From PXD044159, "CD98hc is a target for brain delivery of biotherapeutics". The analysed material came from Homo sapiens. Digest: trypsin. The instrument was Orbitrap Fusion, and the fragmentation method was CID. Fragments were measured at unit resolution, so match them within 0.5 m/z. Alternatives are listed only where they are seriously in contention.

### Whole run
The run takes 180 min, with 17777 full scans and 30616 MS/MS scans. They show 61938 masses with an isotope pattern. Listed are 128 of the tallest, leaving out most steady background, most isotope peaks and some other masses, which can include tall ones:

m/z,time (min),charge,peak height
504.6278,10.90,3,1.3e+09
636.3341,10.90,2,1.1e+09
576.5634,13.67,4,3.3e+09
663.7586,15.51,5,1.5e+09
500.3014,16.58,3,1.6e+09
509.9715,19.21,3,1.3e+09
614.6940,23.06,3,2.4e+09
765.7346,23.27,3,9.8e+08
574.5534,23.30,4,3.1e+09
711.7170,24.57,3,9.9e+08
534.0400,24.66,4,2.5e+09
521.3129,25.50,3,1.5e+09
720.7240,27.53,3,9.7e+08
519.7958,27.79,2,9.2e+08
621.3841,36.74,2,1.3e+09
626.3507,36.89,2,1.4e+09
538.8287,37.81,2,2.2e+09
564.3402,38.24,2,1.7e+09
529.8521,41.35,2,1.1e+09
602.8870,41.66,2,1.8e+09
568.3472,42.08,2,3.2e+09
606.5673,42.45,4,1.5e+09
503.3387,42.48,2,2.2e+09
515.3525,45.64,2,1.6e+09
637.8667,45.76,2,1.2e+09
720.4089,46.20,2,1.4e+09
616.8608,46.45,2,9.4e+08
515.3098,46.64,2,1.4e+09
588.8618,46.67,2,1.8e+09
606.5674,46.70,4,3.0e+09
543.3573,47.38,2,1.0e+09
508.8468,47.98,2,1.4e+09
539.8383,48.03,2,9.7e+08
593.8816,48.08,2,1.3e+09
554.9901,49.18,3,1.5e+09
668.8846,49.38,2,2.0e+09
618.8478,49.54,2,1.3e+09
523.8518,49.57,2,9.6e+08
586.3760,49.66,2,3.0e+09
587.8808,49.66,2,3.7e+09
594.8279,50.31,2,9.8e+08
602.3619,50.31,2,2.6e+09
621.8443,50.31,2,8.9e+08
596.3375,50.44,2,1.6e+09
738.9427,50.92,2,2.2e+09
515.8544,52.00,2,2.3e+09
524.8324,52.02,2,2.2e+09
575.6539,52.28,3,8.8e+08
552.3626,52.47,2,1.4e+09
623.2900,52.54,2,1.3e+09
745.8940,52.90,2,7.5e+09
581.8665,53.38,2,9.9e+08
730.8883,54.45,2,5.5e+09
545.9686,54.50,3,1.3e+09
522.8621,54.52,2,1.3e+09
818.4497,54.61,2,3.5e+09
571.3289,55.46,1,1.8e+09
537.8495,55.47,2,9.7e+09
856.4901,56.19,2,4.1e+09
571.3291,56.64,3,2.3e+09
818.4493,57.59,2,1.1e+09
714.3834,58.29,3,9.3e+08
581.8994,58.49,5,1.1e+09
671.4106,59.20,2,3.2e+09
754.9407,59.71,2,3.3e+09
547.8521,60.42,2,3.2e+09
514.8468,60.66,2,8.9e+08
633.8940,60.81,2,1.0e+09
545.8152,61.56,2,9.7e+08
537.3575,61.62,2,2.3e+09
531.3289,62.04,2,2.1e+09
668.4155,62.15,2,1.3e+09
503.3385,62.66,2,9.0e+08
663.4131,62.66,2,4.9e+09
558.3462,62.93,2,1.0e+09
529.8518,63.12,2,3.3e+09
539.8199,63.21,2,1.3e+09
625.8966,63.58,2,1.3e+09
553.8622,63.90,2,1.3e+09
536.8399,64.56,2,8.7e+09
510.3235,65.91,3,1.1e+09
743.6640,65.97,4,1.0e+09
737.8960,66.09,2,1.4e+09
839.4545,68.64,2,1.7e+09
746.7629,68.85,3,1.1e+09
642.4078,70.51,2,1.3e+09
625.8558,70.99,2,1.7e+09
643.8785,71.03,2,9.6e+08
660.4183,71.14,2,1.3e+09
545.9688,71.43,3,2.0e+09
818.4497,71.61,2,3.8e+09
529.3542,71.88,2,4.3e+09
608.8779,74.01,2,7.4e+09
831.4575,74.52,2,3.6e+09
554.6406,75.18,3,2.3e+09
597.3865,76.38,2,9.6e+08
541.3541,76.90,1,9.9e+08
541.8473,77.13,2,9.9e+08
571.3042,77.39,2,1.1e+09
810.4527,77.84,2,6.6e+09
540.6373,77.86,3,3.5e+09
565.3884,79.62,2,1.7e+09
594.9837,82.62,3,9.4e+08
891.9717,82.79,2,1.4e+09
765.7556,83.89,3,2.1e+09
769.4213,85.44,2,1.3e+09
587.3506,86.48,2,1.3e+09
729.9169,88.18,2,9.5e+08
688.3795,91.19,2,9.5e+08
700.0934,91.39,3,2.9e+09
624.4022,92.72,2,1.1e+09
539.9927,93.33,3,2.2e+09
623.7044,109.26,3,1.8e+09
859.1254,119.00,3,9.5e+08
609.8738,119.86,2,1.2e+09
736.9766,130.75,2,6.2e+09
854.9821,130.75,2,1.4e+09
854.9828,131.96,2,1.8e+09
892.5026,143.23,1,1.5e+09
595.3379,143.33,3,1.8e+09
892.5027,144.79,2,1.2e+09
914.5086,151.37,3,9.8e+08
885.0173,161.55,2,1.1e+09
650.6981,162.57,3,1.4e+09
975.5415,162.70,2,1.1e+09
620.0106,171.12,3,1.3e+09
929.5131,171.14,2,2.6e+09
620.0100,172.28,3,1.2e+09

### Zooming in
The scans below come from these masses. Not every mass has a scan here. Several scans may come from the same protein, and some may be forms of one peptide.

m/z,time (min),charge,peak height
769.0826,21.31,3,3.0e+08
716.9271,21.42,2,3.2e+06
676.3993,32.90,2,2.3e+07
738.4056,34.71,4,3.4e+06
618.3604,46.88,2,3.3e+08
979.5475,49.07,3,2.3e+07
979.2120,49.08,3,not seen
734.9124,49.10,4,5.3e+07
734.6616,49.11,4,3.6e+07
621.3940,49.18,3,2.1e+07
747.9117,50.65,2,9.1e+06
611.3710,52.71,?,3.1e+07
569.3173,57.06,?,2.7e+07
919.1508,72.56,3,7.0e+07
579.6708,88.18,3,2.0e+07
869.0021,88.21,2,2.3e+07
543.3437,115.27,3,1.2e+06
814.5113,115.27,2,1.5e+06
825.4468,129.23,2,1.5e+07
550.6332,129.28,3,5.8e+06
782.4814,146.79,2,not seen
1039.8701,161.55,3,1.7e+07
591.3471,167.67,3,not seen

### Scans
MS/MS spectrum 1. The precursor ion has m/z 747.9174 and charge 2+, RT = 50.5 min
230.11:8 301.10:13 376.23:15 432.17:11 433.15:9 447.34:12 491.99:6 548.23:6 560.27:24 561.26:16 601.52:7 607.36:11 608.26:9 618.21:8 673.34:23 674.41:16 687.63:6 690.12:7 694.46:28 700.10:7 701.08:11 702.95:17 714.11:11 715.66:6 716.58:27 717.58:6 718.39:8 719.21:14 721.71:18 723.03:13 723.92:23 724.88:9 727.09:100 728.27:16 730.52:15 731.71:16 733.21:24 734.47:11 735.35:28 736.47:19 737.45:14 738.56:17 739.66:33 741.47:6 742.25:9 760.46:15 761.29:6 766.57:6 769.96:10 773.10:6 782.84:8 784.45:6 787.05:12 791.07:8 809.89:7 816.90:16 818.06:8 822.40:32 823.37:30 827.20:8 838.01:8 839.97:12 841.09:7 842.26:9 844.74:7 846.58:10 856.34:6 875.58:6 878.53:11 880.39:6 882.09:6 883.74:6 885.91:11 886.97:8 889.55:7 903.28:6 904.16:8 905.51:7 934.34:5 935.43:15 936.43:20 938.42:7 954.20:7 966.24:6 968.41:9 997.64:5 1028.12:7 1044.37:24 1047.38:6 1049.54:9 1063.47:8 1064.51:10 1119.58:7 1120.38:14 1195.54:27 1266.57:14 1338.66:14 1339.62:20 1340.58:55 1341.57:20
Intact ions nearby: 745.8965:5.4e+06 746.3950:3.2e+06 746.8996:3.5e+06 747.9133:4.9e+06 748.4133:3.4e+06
Hits: {"[+229.1629]-AMQLSQC[+57.0215]AK[+229.1629]": "probable"}
Annotated peaks: 376.23: y1, 447.34: y2, 607.36: y3, 735.35: y4, 822.40: y5, 935.43: y6, 1063.47: y7, 301.10: b1, 432.17: b2, 560.27: b3, 673.34: b4, 760.46: b5, 1119.58: b8, 718.39: y4-NH3, 761.29: b5 M+1

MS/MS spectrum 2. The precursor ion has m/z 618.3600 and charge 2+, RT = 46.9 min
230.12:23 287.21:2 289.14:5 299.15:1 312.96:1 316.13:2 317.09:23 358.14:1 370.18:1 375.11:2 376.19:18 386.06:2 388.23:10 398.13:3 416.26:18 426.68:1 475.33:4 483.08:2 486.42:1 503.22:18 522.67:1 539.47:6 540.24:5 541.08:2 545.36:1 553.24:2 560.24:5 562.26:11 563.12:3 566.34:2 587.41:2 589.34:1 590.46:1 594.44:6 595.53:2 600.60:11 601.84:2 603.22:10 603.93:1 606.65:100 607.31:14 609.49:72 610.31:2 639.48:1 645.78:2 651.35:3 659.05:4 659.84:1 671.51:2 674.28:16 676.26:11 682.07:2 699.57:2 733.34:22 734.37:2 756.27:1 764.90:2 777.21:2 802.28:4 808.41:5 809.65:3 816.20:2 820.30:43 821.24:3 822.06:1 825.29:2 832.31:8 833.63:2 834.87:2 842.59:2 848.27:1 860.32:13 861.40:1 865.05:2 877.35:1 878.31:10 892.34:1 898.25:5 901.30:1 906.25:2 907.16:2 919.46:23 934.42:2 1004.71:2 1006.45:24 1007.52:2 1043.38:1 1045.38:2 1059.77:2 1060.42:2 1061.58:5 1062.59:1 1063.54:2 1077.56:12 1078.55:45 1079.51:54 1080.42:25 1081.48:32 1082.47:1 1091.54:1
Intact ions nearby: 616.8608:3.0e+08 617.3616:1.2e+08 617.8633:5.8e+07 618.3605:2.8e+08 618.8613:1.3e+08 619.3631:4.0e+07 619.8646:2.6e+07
Hits: {"[+229.1629]-SVSGNWK[+229.1629]": "secure"}
Annotated peaks: 376.19: y1, 562.26: y2, 676.26: y3, 733.34: y4, 820.30: y5, 919.46: y6, 317.09: b1, 416.26: b2, 503.22: b3, 560.24: b4, 674.28: b5, 860.32: b6, 802.28: y5-H2O, 398.13: b2-H2O, 289.14: a1, 388.23: a2, 475.33: a3, 609.49: precursor-H2O^2+, 563.12: y2 M+1, 734.37: y4 M+1, 821.24: y5 M+1, 861.40: b6 M+1

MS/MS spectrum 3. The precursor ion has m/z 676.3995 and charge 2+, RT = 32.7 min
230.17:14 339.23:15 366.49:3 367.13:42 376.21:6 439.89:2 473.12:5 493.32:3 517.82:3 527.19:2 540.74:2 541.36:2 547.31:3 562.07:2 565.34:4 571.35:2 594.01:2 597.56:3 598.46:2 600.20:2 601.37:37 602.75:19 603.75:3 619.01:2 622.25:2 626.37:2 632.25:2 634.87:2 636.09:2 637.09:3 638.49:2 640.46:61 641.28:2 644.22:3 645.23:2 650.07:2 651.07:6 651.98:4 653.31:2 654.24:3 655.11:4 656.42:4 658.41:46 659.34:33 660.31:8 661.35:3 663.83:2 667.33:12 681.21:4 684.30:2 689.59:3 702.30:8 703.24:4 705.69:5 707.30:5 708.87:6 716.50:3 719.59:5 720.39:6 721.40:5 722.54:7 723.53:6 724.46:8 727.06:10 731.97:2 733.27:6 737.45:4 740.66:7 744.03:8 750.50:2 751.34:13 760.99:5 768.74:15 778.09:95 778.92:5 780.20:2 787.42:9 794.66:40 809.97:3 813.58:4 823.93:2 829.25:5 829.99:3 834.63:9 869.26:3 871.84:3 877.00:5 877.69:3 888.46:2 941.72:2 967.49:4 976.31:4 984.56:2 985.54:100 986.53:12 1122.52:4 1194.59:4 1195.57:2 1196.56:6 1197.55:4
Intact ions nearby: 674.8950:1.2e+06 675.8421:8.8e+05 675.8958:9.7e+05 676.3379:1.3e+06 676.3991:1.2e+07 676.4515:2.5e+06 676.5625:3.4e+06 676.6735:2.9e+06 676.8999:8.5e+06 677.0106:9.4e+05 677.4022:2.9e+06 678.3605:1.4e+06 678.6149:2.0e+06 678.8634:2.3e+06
Hits: {"[+229.1629]-HPTWPQK[+229.1629]": "probable"}
Annotated peaks: 376.21: y1, 601.37: y3, 787.42: y4, 985.54: y6, 367.13: b1, 565.34: b3, 751.34: b4, 967.49: y6-H2O, 547.31: b3-H2O, 733.27: b4-H2O, 339.23: a1, 667.33: precursor-H2O^2+, 986.53: y6 M+1

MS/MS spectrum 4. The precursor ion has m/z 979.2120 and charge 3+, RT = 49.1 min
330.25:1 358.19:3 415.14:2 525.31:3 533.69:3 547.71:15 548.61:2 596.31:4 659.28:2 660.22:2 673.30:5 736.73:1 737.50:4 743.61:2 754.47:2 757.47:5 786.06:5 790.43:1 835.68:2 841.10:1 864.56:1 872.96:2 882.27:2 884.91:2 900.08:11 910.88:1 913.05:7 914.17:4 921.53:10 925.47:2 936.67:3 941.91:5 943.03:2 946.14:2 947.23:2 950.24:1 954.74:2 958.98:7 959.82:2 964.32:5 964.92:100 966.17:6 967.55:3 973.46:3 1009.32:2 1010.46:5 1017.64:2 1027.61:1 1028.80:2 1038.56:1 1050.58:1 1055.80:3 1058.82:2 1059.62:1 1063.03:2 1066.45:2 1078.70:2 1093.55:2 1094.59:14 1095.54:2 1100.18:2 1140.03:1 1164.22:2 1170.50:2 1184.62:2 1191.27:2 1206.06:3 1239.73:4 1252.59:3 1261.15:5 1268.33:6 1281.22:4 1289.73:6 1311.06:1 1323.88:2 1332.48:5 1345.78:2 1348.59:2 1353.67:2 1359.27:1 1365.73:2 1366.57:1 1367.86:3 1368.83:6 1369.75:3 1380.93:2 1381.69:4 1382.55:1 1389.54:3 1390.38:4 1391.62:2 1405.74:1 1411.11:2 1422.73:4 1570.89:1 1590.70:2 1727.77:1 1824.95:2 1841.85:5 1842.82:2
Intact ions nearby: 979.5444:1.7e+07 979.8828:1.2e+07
Hits: {"[+229.1629]-QGPPQK[+229.1629]PPGPAGPTR[+0.9840]QASQAGPVPR": "probable"}
Annotated peaks: 525.31: y5, 596.31: y6, 882.27: y9, 1010.46: y10, 1422.73: y14, 1841.85: y19, 921.53: y19^2+, 1100.18: y20^2+, 1261.15: y23^2+, 1289.73: y24^2+, 358.19: b1, 1094.59: b6, 547.71: b6^2+, 1345.78: b9, 673.30: b9^2+, 757.47: b11^2+, 1570.89: b12, 786.06: b12^2+, 884.91: b14^2+, 1206.06: b20^2+, 1095.54: b6 M+1, 1842.82: y19 M+1

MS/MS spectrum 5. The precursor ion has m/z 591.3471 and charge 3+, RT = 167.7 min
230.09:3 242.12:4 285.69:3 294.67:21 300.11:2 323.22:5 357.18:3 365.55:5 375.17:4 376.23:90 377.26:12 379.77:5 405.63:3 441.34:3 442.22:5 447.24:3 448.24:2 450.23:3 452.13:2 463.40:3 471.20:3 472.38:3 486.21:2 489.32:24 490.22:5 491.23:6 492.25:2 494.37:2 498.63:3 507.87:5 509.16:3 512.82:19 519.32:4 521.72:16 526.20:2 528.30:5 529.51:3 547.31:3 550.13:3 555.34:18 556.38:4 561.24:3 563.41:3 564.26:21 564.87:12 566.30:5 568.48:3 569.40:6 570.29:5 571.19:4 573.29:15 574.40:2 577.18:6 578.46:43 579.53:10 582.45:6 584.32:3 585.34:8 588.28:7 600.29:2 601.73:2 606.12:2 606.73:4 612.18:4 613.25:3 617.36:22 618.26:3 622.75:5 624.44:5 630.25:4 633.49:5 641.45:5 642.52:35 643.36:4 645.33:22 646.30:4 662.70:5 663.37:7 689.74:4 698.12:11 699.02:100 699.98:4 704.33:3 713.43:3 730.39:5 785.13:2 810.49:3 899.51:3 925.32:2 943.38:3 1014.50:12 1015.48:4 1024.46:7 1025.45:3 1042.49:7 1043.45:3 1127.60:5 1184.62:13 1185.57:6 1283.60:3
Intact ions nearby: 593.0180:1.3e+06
Hits: {"[+229.1629]-LVLSWADLGPDK[+229.1629]": "secure"}
Annotated peaks: 376.23: y1, 491.23: y2, 588.28: y3, 294.67: y3^2+, 645.33: y4, 442.22: b2, 555.34: b3, 642.52: b4, 899.51: b6, 1014.50: b7, 1127.60: b8, 564.26: b8^2+, 1184.62: b9, 699.02: b11^2+, 810.49: b5-H2O, 585.34: precursor-H2O^3+, 377.26: y1 M+1, 492.25: y2 M+1, 556.38: b3 M+1, 643.36: b4 M+1, 646.30: y4 M+1, 1015.48: b7 M+1, 1185.57: b9 M+1

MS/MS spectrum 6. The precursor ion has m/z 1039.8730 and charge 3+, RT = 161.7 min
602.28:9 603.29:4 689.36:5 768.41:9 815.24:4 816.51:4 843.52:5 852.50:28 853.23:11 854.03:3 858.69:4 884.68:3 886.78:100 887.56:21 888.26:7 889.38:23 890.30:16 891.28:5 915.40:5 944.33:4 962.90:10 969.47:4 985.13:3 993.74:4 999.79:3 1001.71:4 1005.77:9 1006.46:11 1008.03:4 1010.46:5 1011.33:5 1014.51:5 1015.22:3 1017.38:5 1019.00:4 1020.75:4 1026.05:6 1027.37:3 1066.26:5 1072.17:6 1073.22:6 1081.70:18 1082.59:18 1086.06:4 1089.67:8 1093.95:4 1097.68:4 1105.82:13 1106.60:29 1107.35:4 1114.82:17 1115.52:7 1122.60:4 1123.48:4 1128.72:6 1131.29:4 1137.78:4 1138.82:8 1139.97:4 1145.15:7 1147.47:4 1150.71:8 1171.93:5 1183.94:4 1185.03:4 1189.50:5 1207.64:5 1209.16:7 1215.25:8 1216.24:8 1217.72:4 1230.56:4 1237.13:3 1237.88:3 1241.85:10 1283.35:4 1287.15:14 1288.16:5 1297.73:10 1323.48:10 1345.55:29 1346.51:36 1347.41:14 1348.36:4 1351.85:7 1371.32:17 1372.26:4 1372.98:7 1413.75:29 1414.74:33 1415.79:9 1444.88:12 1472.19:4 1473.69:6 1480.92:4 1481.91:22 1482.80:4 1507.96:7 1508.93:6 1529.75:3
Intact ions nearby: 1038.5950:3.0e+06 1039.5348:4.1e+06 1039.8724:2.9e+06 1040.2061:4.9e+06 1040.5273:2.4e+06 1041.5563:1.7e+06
Hits: {"[+229.1629]-FFYSDQNVDSRDPVQ[+0.9840]LNLLYVQAR": "uncertain", "[+229.1629]-FFYSDQNVDSRDPVQLNLLYVQAR as its M+1 isotope": "outside chance", "[+229.1629]-FFYSDQNVDSRDPVQLN[+0.9840]LLYVQAR": "outside chance"}
Annotated peaks (best match): 1089.67: y9, 1414.74: y12, 1529.75: y13, 886.78: y15^2+, 1216.24: y21^2+, 1297.73: y22^2+, 1371.32: y23^2+, 889.38: b5, 1017.38: b6, 1230.56: b8, 1345.55: b9, 852.50: b12^2+, 1241.85: b19^2+, 1323.48: b20^2+, 1006.46: b15-NH3^2+ or b15-H2O^2+, 890.30: b5 M+1, 1415.79: y12 M+1

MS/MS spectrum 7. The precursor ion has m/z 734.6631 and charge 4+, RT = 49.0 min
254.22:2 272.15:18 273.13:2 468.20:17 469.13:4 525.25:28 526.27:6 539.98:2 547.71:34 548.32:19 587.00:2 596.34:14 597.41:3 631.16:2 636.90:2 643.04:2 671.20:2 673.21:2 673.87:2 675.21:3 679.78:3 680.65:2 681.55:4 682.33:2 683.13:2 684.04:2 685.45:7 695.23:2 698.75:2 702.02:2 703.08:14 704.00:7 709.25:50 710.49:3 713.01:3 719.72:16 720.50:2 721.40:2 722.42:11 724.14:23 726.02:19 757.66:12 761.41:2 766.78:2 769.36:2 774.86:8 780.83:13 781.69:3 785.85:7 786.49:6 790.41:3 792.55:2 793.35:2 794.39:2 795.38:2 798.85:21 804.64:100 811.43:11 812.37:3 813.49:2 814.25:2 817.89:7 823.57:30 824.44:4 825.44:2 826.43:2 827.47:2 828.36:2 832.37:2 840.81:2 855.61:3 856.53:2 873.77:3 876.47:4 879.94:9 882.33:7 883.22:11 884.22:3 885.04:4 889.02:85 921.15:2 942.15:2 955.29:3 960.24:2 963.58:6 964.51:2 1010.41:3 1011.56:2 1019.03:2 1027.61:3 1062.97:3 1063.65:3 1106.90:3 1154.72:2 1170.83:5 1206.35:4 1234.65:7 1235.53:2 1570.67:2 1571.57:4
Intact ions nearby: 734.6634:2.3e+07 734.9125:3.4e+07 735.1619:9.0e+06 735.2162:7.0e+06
The same neutral mass as scan 4, at another charge and at about the same time. A modification may sit on another residue here, which would move the fragments between the two sites. The peaks in common include scan 4's b11^2+, b20^2+, y5, y6, y9 and y10.
Hits: {"[+229.1629]-Q[+0.9840]GPPQK[+229.1629]PPGPAGPTRQASQAGPVPR": "uncertain", "[+229.1629]-QGPPQ[+0.9840]K[+229.1629]PPGPAGPTRQASQAGPVPR": "outside chance"}
Annotated peaks (best match): 272.15: y2, 468.20: y4, 525.25: y5, 596.34: y6, 811.43: y8, 882.33: y9, 1010.41: y10, 548.32: b6^2+, 722.42: b10^2+, 757.66: b11^2+, 963.58: b15^2+, 1027.61: b16^2+, 1062.97: b17^2+, 709.25: b17^3+, 1170.83: b19^2+, 780.83: b19^3+, 1206.35: b20^2+, 804.64: b20^3+, 1234.65: b21^2+, 889.02: b23^3+, 876.47: b14-H2O^2+, 703.08: y14-NH3^2+ or b17-H2O^3+, 823.57: b21^3+ or y17^2+, 469.13: y4 M+1, 526.27: y5 M+1, 597.41: y6 M+1, 812.37: y8 M+1, 1011.56: y10 M+1

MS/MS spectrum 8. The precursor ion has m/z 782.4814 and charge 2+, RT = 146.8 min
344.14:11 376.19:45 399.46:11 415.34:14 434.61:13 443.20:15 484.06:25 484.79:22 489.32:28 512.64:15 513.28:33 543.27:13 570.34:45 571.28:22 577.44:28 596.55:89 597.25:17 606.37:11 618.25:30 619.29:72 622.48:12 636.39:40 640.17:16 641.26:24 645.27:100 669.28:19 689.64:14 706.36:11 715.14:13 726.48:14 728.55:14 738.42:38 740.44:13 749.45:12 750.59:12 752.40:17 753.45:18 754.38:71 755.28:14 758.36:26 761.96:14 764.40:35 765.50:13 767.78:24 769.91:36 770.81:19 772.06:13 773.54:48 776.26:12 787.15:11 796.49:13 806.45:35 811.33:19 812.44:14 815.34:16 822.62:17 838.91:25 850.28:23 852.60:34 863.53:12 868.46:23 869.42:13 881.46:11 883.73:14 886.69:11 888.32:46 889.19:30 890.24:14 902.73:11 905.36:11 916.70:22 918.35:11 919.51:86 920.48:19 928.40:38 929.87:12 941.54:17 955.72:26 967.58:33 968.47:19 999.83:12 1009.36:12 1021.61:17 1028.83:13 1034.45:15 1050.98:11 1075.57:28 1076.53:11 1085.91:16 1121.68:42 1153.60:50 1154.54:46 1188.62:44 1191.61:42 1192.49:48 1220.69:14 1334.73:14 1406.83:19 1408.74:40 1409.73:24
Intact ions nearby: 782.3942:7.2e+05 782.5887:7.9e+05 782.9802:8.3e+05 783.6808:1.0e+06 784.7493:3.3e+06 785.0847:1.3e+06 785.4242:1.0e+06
Hits: {"[+229.1629]-NVSDLGLFIK[+229.1629]": "secure"}
Annotated peaks: 376.19: y1, 489.32: y2, 636.39: y3, 749.45: y4, 806.45: y5, 919.51: y6, 1034.45: y7, 1121.68: y8, 1220.69: y9, 344.14: b1, 443.20: b2, 645.27: b4, 758.36: b5, 815.34: b6, 928.40: b7, 1075.57: b8, 1188.62: b9, 513.28: b3-NH3, 740.44: b5-H2O, 773.54: precursor-H2O^2+, 920.48: y6 M+1, 1076.53: b8 M+1

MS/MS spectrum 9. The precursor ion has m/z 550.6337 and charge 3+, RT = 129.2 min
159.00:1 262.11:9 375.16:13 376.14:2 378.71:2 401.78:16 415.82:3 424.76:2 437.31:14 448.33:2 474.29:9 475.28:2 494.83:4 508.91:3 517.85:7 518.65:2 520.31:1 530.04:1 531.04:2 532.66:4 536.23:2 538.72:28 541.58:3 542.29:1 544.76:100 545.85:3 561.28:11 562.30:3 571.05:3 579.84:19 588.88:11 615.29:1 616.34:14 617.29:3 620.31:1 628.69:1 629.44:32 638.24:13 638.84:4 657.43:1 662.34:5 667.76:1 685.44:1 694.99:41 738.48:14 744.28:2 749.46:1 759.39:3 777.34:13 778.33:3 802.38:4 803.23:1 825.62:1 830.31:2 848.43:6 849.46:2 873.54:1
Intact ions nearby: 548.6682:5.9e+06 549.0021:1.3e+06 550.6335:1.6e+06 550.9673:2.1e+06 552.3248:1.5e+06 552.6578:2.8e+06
Hits: {"[+229.1629]-AFPAWADTSVLSR": "secure"}
Annotated peaks: 262.11: y2, 375.16: y3, 474.29: y4, 561.28: y5, 662.34: y6, 777.34: y7, 848.43: y8, 517.85: y9^2+, 616.34: b4, 802.38: b5, 401.78: b5^2+, 437.31: b6^2+, 494.83: b7^2+, 588.88: b9^2+, 638.24: b10^2+, 694.99: b11^2+, 738.48: b12^2+, 759.39: y7-H2O, 415.82: y8-H2O^2+, 508.91: y9-H2O^2+, 579.84: b9-H2O^2+, 629.44: b10-H2O^2+, 544.76: precursor-H2O^3+, 376.14: y3 M+1, 475.28: y4 M+1, 562.30: y5 M+1, 617.29: b4 M+1, 778.33: y7 M+1, 803.23: b5 M+1, 849.46: y8 M+1

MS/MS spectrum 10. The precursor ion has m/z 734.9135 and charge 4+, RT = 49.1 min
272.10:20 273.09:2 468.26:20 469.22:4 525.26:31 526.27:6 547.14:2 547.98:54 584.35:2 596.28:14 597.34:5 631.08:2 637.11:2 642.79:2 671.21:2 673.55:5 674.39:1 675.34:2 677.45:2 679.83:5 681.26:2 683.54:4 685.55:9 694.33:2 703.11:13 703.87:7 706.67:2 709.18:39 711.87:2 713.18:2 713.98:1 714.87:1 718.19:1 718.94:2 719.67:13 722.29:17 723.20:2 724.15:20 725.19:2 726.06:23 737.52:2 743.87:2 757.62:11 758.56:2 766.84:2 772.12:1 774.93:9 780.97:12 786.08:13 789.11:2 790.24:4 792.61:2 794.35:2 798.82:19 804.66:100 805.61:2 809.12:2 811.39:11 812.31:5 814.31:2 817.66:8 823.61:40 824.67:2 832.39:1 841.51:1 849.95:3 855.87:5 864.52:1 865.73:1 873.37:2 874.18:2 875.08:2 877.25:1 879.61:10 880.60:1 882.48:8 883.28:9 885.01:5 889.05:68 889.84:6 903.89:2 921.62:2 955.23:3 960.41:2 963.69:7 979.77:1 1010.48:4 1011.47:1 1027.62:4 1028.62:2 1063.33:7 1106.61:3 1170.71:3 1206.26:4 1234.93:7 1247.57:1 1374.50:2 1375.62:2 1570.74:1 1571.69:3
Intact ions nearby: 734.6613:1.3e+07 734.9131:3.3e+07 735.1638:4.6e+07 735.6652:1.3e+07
Hits: {"[+229.1629]-QGPPQK[+229.1629]PPGPAGPTRQ[+0.9840]ASQAGPVPR as its M+1 isotope": "probable"}
Annotated peaks: 272.10: y2, 468.26: y4, 525.26: y5, 596.28: y6, 811.39: y8, 882.48: y9, 584.35: y11^2+, 683.54: y13^2+, 711.87: y14^2+, 547.98: b6^2+, 673.55: b9^2+, 722.29: b10^2+, 757.62: b11^2+, 786.08: b12^2+, 885.01: b14^2+, 1027.62: b16^2+, 685.55: b16^3+, 1063.33: b17^2+, 709.18: b17^3+, 1106.61: b18^2+, 1170.71: b19^2+, 780.97: b19^3+, 1206.26: b20^2+, 804.66: b20^3+, 823.61: b21^3+, 889.05: b23^3+, 794.35: y8-NH3, 703.11: y14-H2O^2+ or b17-H2O^3+, 469.22: y4 M+1, 526.27: y5 M+1, 597.34: y6 M+1, 812.31: y8 M+1

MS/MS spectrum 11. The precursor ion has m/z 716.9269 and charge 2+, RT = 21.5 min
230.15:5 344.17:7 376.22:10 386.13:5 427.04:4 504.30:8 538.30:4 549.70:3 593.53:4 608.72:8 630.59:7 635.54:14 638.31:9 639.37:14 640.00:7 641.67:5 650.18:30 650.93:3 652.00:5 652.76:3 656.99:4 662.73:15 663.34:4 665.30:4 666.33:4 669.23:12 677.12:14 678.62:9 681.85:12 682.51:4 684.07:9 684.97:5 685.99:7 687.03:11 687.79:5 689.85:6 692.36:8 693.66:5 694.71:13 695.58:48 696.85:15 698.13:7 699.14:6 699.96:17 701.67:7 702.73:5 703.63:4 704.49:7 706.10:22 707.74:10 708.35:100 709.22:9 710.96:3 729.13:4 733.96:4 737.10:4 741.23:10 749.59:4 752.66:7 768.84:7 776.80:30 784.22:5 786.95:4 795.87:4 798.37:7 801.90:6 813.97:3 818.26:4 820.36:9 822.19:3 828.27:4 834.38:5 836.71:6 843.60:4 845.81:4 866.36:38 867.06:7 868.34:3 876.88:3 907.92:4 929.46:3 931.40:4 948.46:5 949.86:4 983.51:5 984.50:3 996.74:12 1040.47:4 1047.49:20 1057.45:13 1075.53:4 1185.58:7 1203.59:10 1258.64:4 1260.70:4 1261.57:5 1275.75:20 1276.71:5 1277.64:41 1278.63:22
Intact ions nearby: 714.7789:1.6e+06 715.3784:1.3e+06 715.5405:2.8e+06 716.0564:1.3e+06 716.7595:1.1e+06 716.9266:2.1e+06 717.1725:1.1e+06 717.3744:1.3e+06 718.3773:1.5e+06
Hits: {"[+229.1629]-RVQANMGAK[+229.1629]": "secure"}
Annotated peaks: 376.22: y1, 504.30: y3, 635.54: y4, 820.36: y6, 948.46: y7, 1047.49: y8, 386.13: b1, 798.37: b5, 929.46: b6, 1057.45: b8, 931.40: y7-NH3, 666.33: b4-H2O, 1040.47: b8-NH3, 707.74: precursor-H2O^2+

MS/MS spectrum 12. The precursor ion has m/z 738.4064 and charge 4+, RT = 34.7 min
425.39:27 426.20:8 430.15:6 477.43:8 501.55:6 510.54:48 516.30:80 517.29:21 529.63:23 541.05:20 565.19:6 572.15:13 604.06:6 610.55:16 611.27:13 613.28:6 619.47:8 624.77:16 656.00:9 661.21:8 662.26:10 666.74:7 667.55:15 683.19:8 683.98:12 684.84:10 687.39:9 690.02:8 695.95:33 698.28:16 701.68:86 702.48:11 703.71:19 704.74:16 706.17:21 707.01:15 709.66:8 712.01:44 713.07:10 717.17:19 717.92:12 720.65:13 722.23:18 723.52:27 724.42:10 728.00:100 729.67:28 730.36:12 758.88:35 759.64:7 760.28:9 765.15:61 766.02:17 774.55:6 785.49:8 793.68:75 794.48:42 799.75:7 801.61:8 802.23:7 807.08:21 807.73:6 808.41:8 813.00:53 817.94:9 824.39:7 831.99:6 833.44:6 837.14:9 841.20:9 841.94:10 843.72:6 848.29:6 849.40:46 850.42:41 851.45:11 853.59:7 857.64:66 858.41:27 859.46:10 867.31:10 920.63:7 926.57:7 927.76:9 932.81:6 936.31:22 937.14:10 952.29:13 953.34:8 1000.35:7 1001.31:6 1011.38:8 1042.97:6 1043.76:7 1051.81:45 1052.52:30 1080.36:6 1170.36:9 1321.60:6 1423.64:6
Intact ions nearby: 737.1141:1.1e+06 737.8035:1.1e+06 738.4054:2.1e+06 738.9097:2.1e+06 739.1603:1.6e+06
Hits: {"[+229.1629]-ASGAPPGGQQR[+0.9840]QGPPQK[+229.1629]PPGPAGPTR": "uncertain", "[+229.1629]-ASGAPPGGQ[+0.9840]QRQGPPQK[+229.1629]PPGPAGPTR": "outside chance", "[+229.1629]-ASGAPPGGQQ[+0.9840]RQGPPQK[+229.1629]PPGPAGPTR": "outside chance", "[+229.1629]-ASGAPPGGQQRQ[+0.9840]GPPQK[+229.1629]PPGPAGPTR": "outside chance"}
Annotated peaks (best match): 430.15: y4, 849.40: y9, 425.39: y9^2+, 604.06: y10^2+, 765.15: y13^2+, 510.54: y13^3+, 793.68: y14^2+, 529.63: y14^3+, 857.64: y15^2+, 572.15: y15^3+, 936.31: y16^2+, 1000.35: y17^2+, 516.30: b4, 613.28: b5, 824.39: b8, 619.47: b11^2+, 712.01: b13^2+, 1051.81: b17^2+, 701.68: b17^3+, 517.29: b4 M+1

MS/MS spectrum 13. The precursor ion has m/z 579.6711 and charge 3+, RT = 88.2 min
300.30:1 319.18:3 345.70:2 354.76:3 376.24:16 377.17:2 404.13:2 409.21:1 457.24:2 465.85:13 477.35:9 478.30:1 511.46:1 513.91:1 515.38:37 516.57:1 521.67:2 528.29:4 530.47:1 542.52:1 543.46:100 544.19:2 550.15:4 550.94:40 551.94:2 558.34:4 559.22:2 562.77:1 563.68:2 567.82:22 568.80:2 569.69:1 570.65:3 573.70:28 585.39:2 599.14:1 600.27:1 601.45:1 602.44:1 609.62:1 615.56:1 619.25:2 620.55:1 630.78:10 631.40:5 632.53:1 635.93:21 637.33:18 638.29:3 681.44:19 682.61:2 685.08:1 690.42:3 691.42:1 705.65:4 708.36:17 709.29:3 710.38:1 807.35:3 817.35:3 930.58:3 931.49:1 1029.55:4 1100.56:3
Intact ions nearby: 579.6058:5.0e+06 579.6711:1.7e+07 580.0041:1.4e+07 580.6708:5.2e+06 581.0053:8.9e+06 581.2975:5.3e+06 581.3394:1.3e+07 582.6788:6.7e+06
Hits: {"[+229.1629]-ALSTSQLVAC[+57.0215]TK[+229.1629]": "secure"}
Annotated peaks: 376.24: y1, 477.35: y2, 637.33: y3, 319.18: y3^2+, 708.36: y4, 354.76: y4^2+, 807.35: y5, 404.13: y5^2+, 817.35: b6, 930.58: b7, 465.85: b7^2+, 1029.55: b8, 515.38: b8^2+, 1100.56: b9, 550.94: b9^2+, 630.78: b10^2+, 681.44: b11^2+, 690.42: y4-H2O, 573.70: precursor-H2O^3+, 377.17: y1 M+1, 478.30: y2 M+1, 638.29: y3 M+1, 691.42: y4-H2O M+1, 709.29: y4 M+1, 931.49: b7 M+1

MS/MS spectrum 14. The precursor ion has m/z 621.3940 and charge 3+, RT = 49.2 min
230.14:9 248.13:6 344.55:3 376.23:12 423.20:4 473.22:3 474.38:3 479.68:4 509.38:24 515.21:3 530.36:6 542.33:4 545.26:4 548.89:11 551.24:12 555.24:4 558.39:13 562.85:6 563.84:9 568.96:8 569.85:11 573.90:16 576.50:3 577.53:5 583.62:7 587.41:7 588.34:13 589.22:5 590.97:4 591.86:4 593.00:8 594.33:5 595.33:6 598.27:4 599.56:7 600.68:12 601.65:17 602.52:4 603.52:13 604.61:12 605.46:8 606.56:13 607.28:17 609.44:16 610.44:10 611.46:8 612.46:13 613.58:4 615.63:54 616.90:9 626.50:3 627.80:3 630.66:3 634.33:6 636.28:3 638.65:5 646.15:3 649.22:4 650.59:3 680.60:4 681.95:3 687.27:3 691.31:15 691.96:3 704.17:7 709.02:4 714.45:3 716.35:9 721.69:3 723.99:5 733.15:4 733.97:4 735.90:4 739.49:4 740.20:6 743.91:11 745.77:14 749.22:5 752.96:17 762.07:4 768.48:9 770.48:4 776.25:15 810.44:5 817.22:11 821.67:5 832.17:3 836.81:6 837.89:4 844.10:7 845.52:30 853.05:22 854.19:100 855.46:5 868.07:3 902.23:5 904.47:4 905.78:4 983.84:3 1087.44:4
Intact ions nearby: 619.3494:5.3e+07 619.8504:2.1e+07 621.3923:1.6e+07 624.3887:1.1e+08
Hits: {"[+229.1629]-K[+229.1629]EEITGTLRK[+229.1629]": "secure"}
Annotated peaks: 376.23: y1, 509.38: y7^2+, 573.90: y8^2+, 587.41: b1, 716.35: b2, 845.52: b3, 609.44: b7^2+, 743.91: b9^2+, 615.63: precursor-H2O^3+

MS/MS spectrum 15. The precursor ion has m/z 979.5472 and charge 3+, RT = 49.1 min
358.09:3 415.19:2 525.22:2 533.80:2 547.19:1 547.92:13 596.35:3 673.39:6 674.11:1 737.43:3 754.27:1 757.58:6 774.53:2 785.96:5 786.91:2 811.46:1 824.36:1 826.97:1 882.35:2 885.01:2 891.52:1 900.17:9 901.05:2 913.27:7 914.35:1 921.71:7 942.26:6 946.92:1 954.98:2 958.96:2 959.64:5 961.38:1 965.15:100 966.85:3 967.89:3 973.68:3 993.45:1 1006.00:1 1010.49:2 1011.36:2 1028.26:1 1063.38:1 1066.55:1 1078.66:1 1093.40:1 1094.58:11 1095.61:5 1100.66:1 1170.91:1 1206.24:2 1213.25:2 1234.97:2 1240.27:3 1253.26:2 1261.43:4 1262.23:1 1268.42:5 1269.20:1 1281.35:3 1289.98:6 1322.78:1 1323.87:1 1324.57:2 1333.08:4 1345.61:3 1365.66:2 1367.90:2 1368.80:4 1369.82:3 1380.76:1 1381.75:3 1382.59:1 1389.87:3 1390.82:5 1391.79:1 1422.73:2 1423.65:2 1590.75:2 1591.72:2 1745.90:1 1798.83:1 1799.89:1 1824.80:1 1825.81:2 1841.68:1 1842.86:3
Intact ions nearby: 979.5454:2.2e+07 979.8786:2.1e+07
Hits: {"[+229.1629]-QGPPQK[+229.1629]PPGPAGPTRQ[+0.9840]ASQAGPVPR as its M+1 isotope": "probable"}
Annotated peaks: 525.22: y5, 596.35: y6, 882.35: y9, 1365.66: y13, 1422.73: y14, 921.71: y19^2+, 1261.43: y23^2+, 1289.98: y24^2+, 358.09: b1, 737.43: b5, 1094.58: b6, 547.92: b6^2+, 1345.61: b9, 673.39: b9^2+, 757.58: b11^2+, 785.96: b12^2+, 1095.61: b6 M+1, 1423.65: y14 M+1

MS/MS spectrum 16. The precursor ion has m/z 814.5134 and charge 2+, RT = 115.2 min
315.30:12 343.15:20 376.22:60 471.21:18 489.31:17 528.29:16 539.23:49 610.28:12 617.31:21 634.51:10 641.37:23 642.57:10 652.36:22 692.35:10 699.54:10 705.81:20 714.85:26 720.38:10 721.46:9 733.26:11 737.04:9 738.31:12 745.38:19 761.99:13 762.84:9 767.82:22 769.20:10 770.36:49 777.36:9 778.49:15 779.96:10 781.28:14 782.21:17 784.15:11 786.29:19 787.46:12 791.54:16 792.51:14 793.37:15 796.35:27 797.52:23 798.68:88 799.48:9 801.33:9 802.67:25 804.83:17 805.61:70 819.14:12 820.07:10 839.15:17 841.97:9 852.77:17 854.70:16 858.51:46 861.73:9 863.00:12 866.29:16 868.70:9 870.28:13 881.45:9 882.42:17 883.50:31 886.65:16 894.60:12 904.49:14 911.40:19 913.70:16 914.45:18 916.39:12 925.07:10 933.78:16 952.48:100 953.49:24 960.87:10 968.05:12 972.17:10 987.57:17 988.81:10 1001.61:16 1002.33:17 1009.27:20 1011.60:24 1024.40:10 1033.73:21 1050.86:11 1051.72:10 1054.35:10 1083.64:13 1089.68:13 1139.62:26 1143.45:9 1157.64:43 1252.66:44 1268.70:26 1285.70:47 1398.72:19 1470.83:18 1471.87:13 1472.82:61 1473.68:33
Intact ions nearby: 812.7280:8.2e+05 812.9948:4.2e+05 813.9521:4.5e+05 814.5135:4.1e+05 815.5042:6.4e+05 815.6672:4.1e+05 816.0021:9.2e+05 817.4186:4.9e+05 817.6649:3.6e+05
Hits: {"[+229.1629]-IQGLELQQIK[+229.1629]": "secure"}
Annotated peaks: 376.22: y1, 489.31: y2, 617.31: y3, 745.38: y4, 858.51: y5, 987.57: y6, 1157.64: y8, 1285.70: y9, 343.15: b1, 471.21: b2, 528.29: b3, 641.37: b4, 770.36: b5, 883.50: b6, 1011.60: b7, 1139.62: b8, 1252.66: b9, 1083.64: y7-NH3, 1268.70: y9-NH3, 315.30: a1, 805.61: precursor-H2O^2+

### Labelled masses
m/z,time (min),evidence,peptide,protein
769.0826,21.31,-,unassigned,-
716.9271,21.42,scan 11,[+229.1629]-RVQANMGAK[+229.1629],ALDH6A1
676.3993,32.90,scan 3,[+229.1629]-HPTWPQK[+229.1629],COL18A1
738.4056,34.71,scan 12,[+229.1629]-ASGAPPGGQQR[+0.9840]QGPPQK[+229.1629]PPGPAGPTR (site uncertain),SYN1
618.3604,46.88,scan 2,[+229.1629]-SVSGNWK[+229.1629],SYN1
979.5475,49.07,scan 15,[+229.1629]-QGPPQK[+229.1629]PPGPAGPTRQ[+0.9840]ASQAGPVPR as its M+1 isotope,SYN1
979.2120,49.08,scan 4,[+229.1629]-QGPPQK[+229.1629]PPGPAGPTR[+0.9840]QASQAGPVPR,SYN1
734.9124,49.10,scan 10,[+229.1629]-QGPPQK[+229.1629]PPGPAGPTRQ[+0.9840]ASQAGPVPR as its M+1 isotope,SYN1
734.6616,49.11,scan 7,[+229.1629]-Q[+0.9840]GPPQK[+229.1629]PPGPAGPTRQASQAGPVPR (site uncertain),SYN1
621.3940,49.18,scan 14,[+229.1629]-K[+229.1629]EEITGTLRK[+229.1629],TLN1
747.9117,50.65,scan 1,[+229.1629]-AMQLSQC[+57.0215]AK[+229.1629],TLN1 (or a close relative)
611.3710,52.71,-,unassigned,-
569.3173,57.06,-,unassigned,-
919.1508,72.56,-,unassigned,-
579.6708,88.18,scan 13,[+229.1629]-ALSTSQLVAC[+57.0215]TK[+229.1629],TLN1
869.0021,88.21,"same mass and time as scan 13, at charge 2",[+229.1629]-ALSTSQLVAC[+57.0215]TK[+229.1629],TLN1
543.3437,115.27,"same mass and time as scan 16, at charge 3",[+229.1629]-IQGLELQQIK[+229.1629],PXK
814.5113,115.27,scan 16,[+229.1629]-IQGLELQQIK[+229.1629],PXK
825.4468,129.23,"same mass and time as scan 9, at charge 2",[+229.1629]-AFPAWADTSVLSR,ALDH6A1
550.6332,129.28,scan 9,[+229.1629]-AFPAWADTSVLSR,ALDH6A1
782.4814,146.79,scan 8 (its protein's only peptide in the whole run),[+229.1629]-NVSDLGLFIK[+229.1629],PLCE1 (rests on one peptide)
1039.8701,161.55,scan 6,[+229.1629]-FFYSDQNVDSRDPVQ[+0.9840]LNLLYVQAR (modification uncertain),TLN1 (or a close relative)
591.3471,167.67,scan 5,[+229.1629]-LVLSWADLGPDK[+229.1629],PXK

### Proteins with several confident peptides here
- Scans 1, 6, 13 and 14: 4 peptides of Talin-1 (TLN1, Q9Y490). These scans cover residues 138-147, 197-220, 710-721 and 1017-1025 of its 2541 residues. 2 of the peptides could also come from a close relative.
- Scans 2, 4, 7, 10, 12 and 15: 3 peptides of Synapsin-1 (SYN1, P17600). These scans cover residues 330-336 and 577-612 of its 705 residues.
- Scans 5 and 16: 2 peptides of PX domain-containing protein kinase-like protein (PXK, Q7Z7A4). These scans cover residues 176-187 and 257-266 of its 578 residues.
- Scans 9 and 11: 2 peptides of Methylmalonate-semialdehyde/malonate-semialdehyde dehydrogenase [acylating], mitochondrial (ALDH6A1, Q02252). These scans cover residues 89-101 and 279-287 of its 535 residues.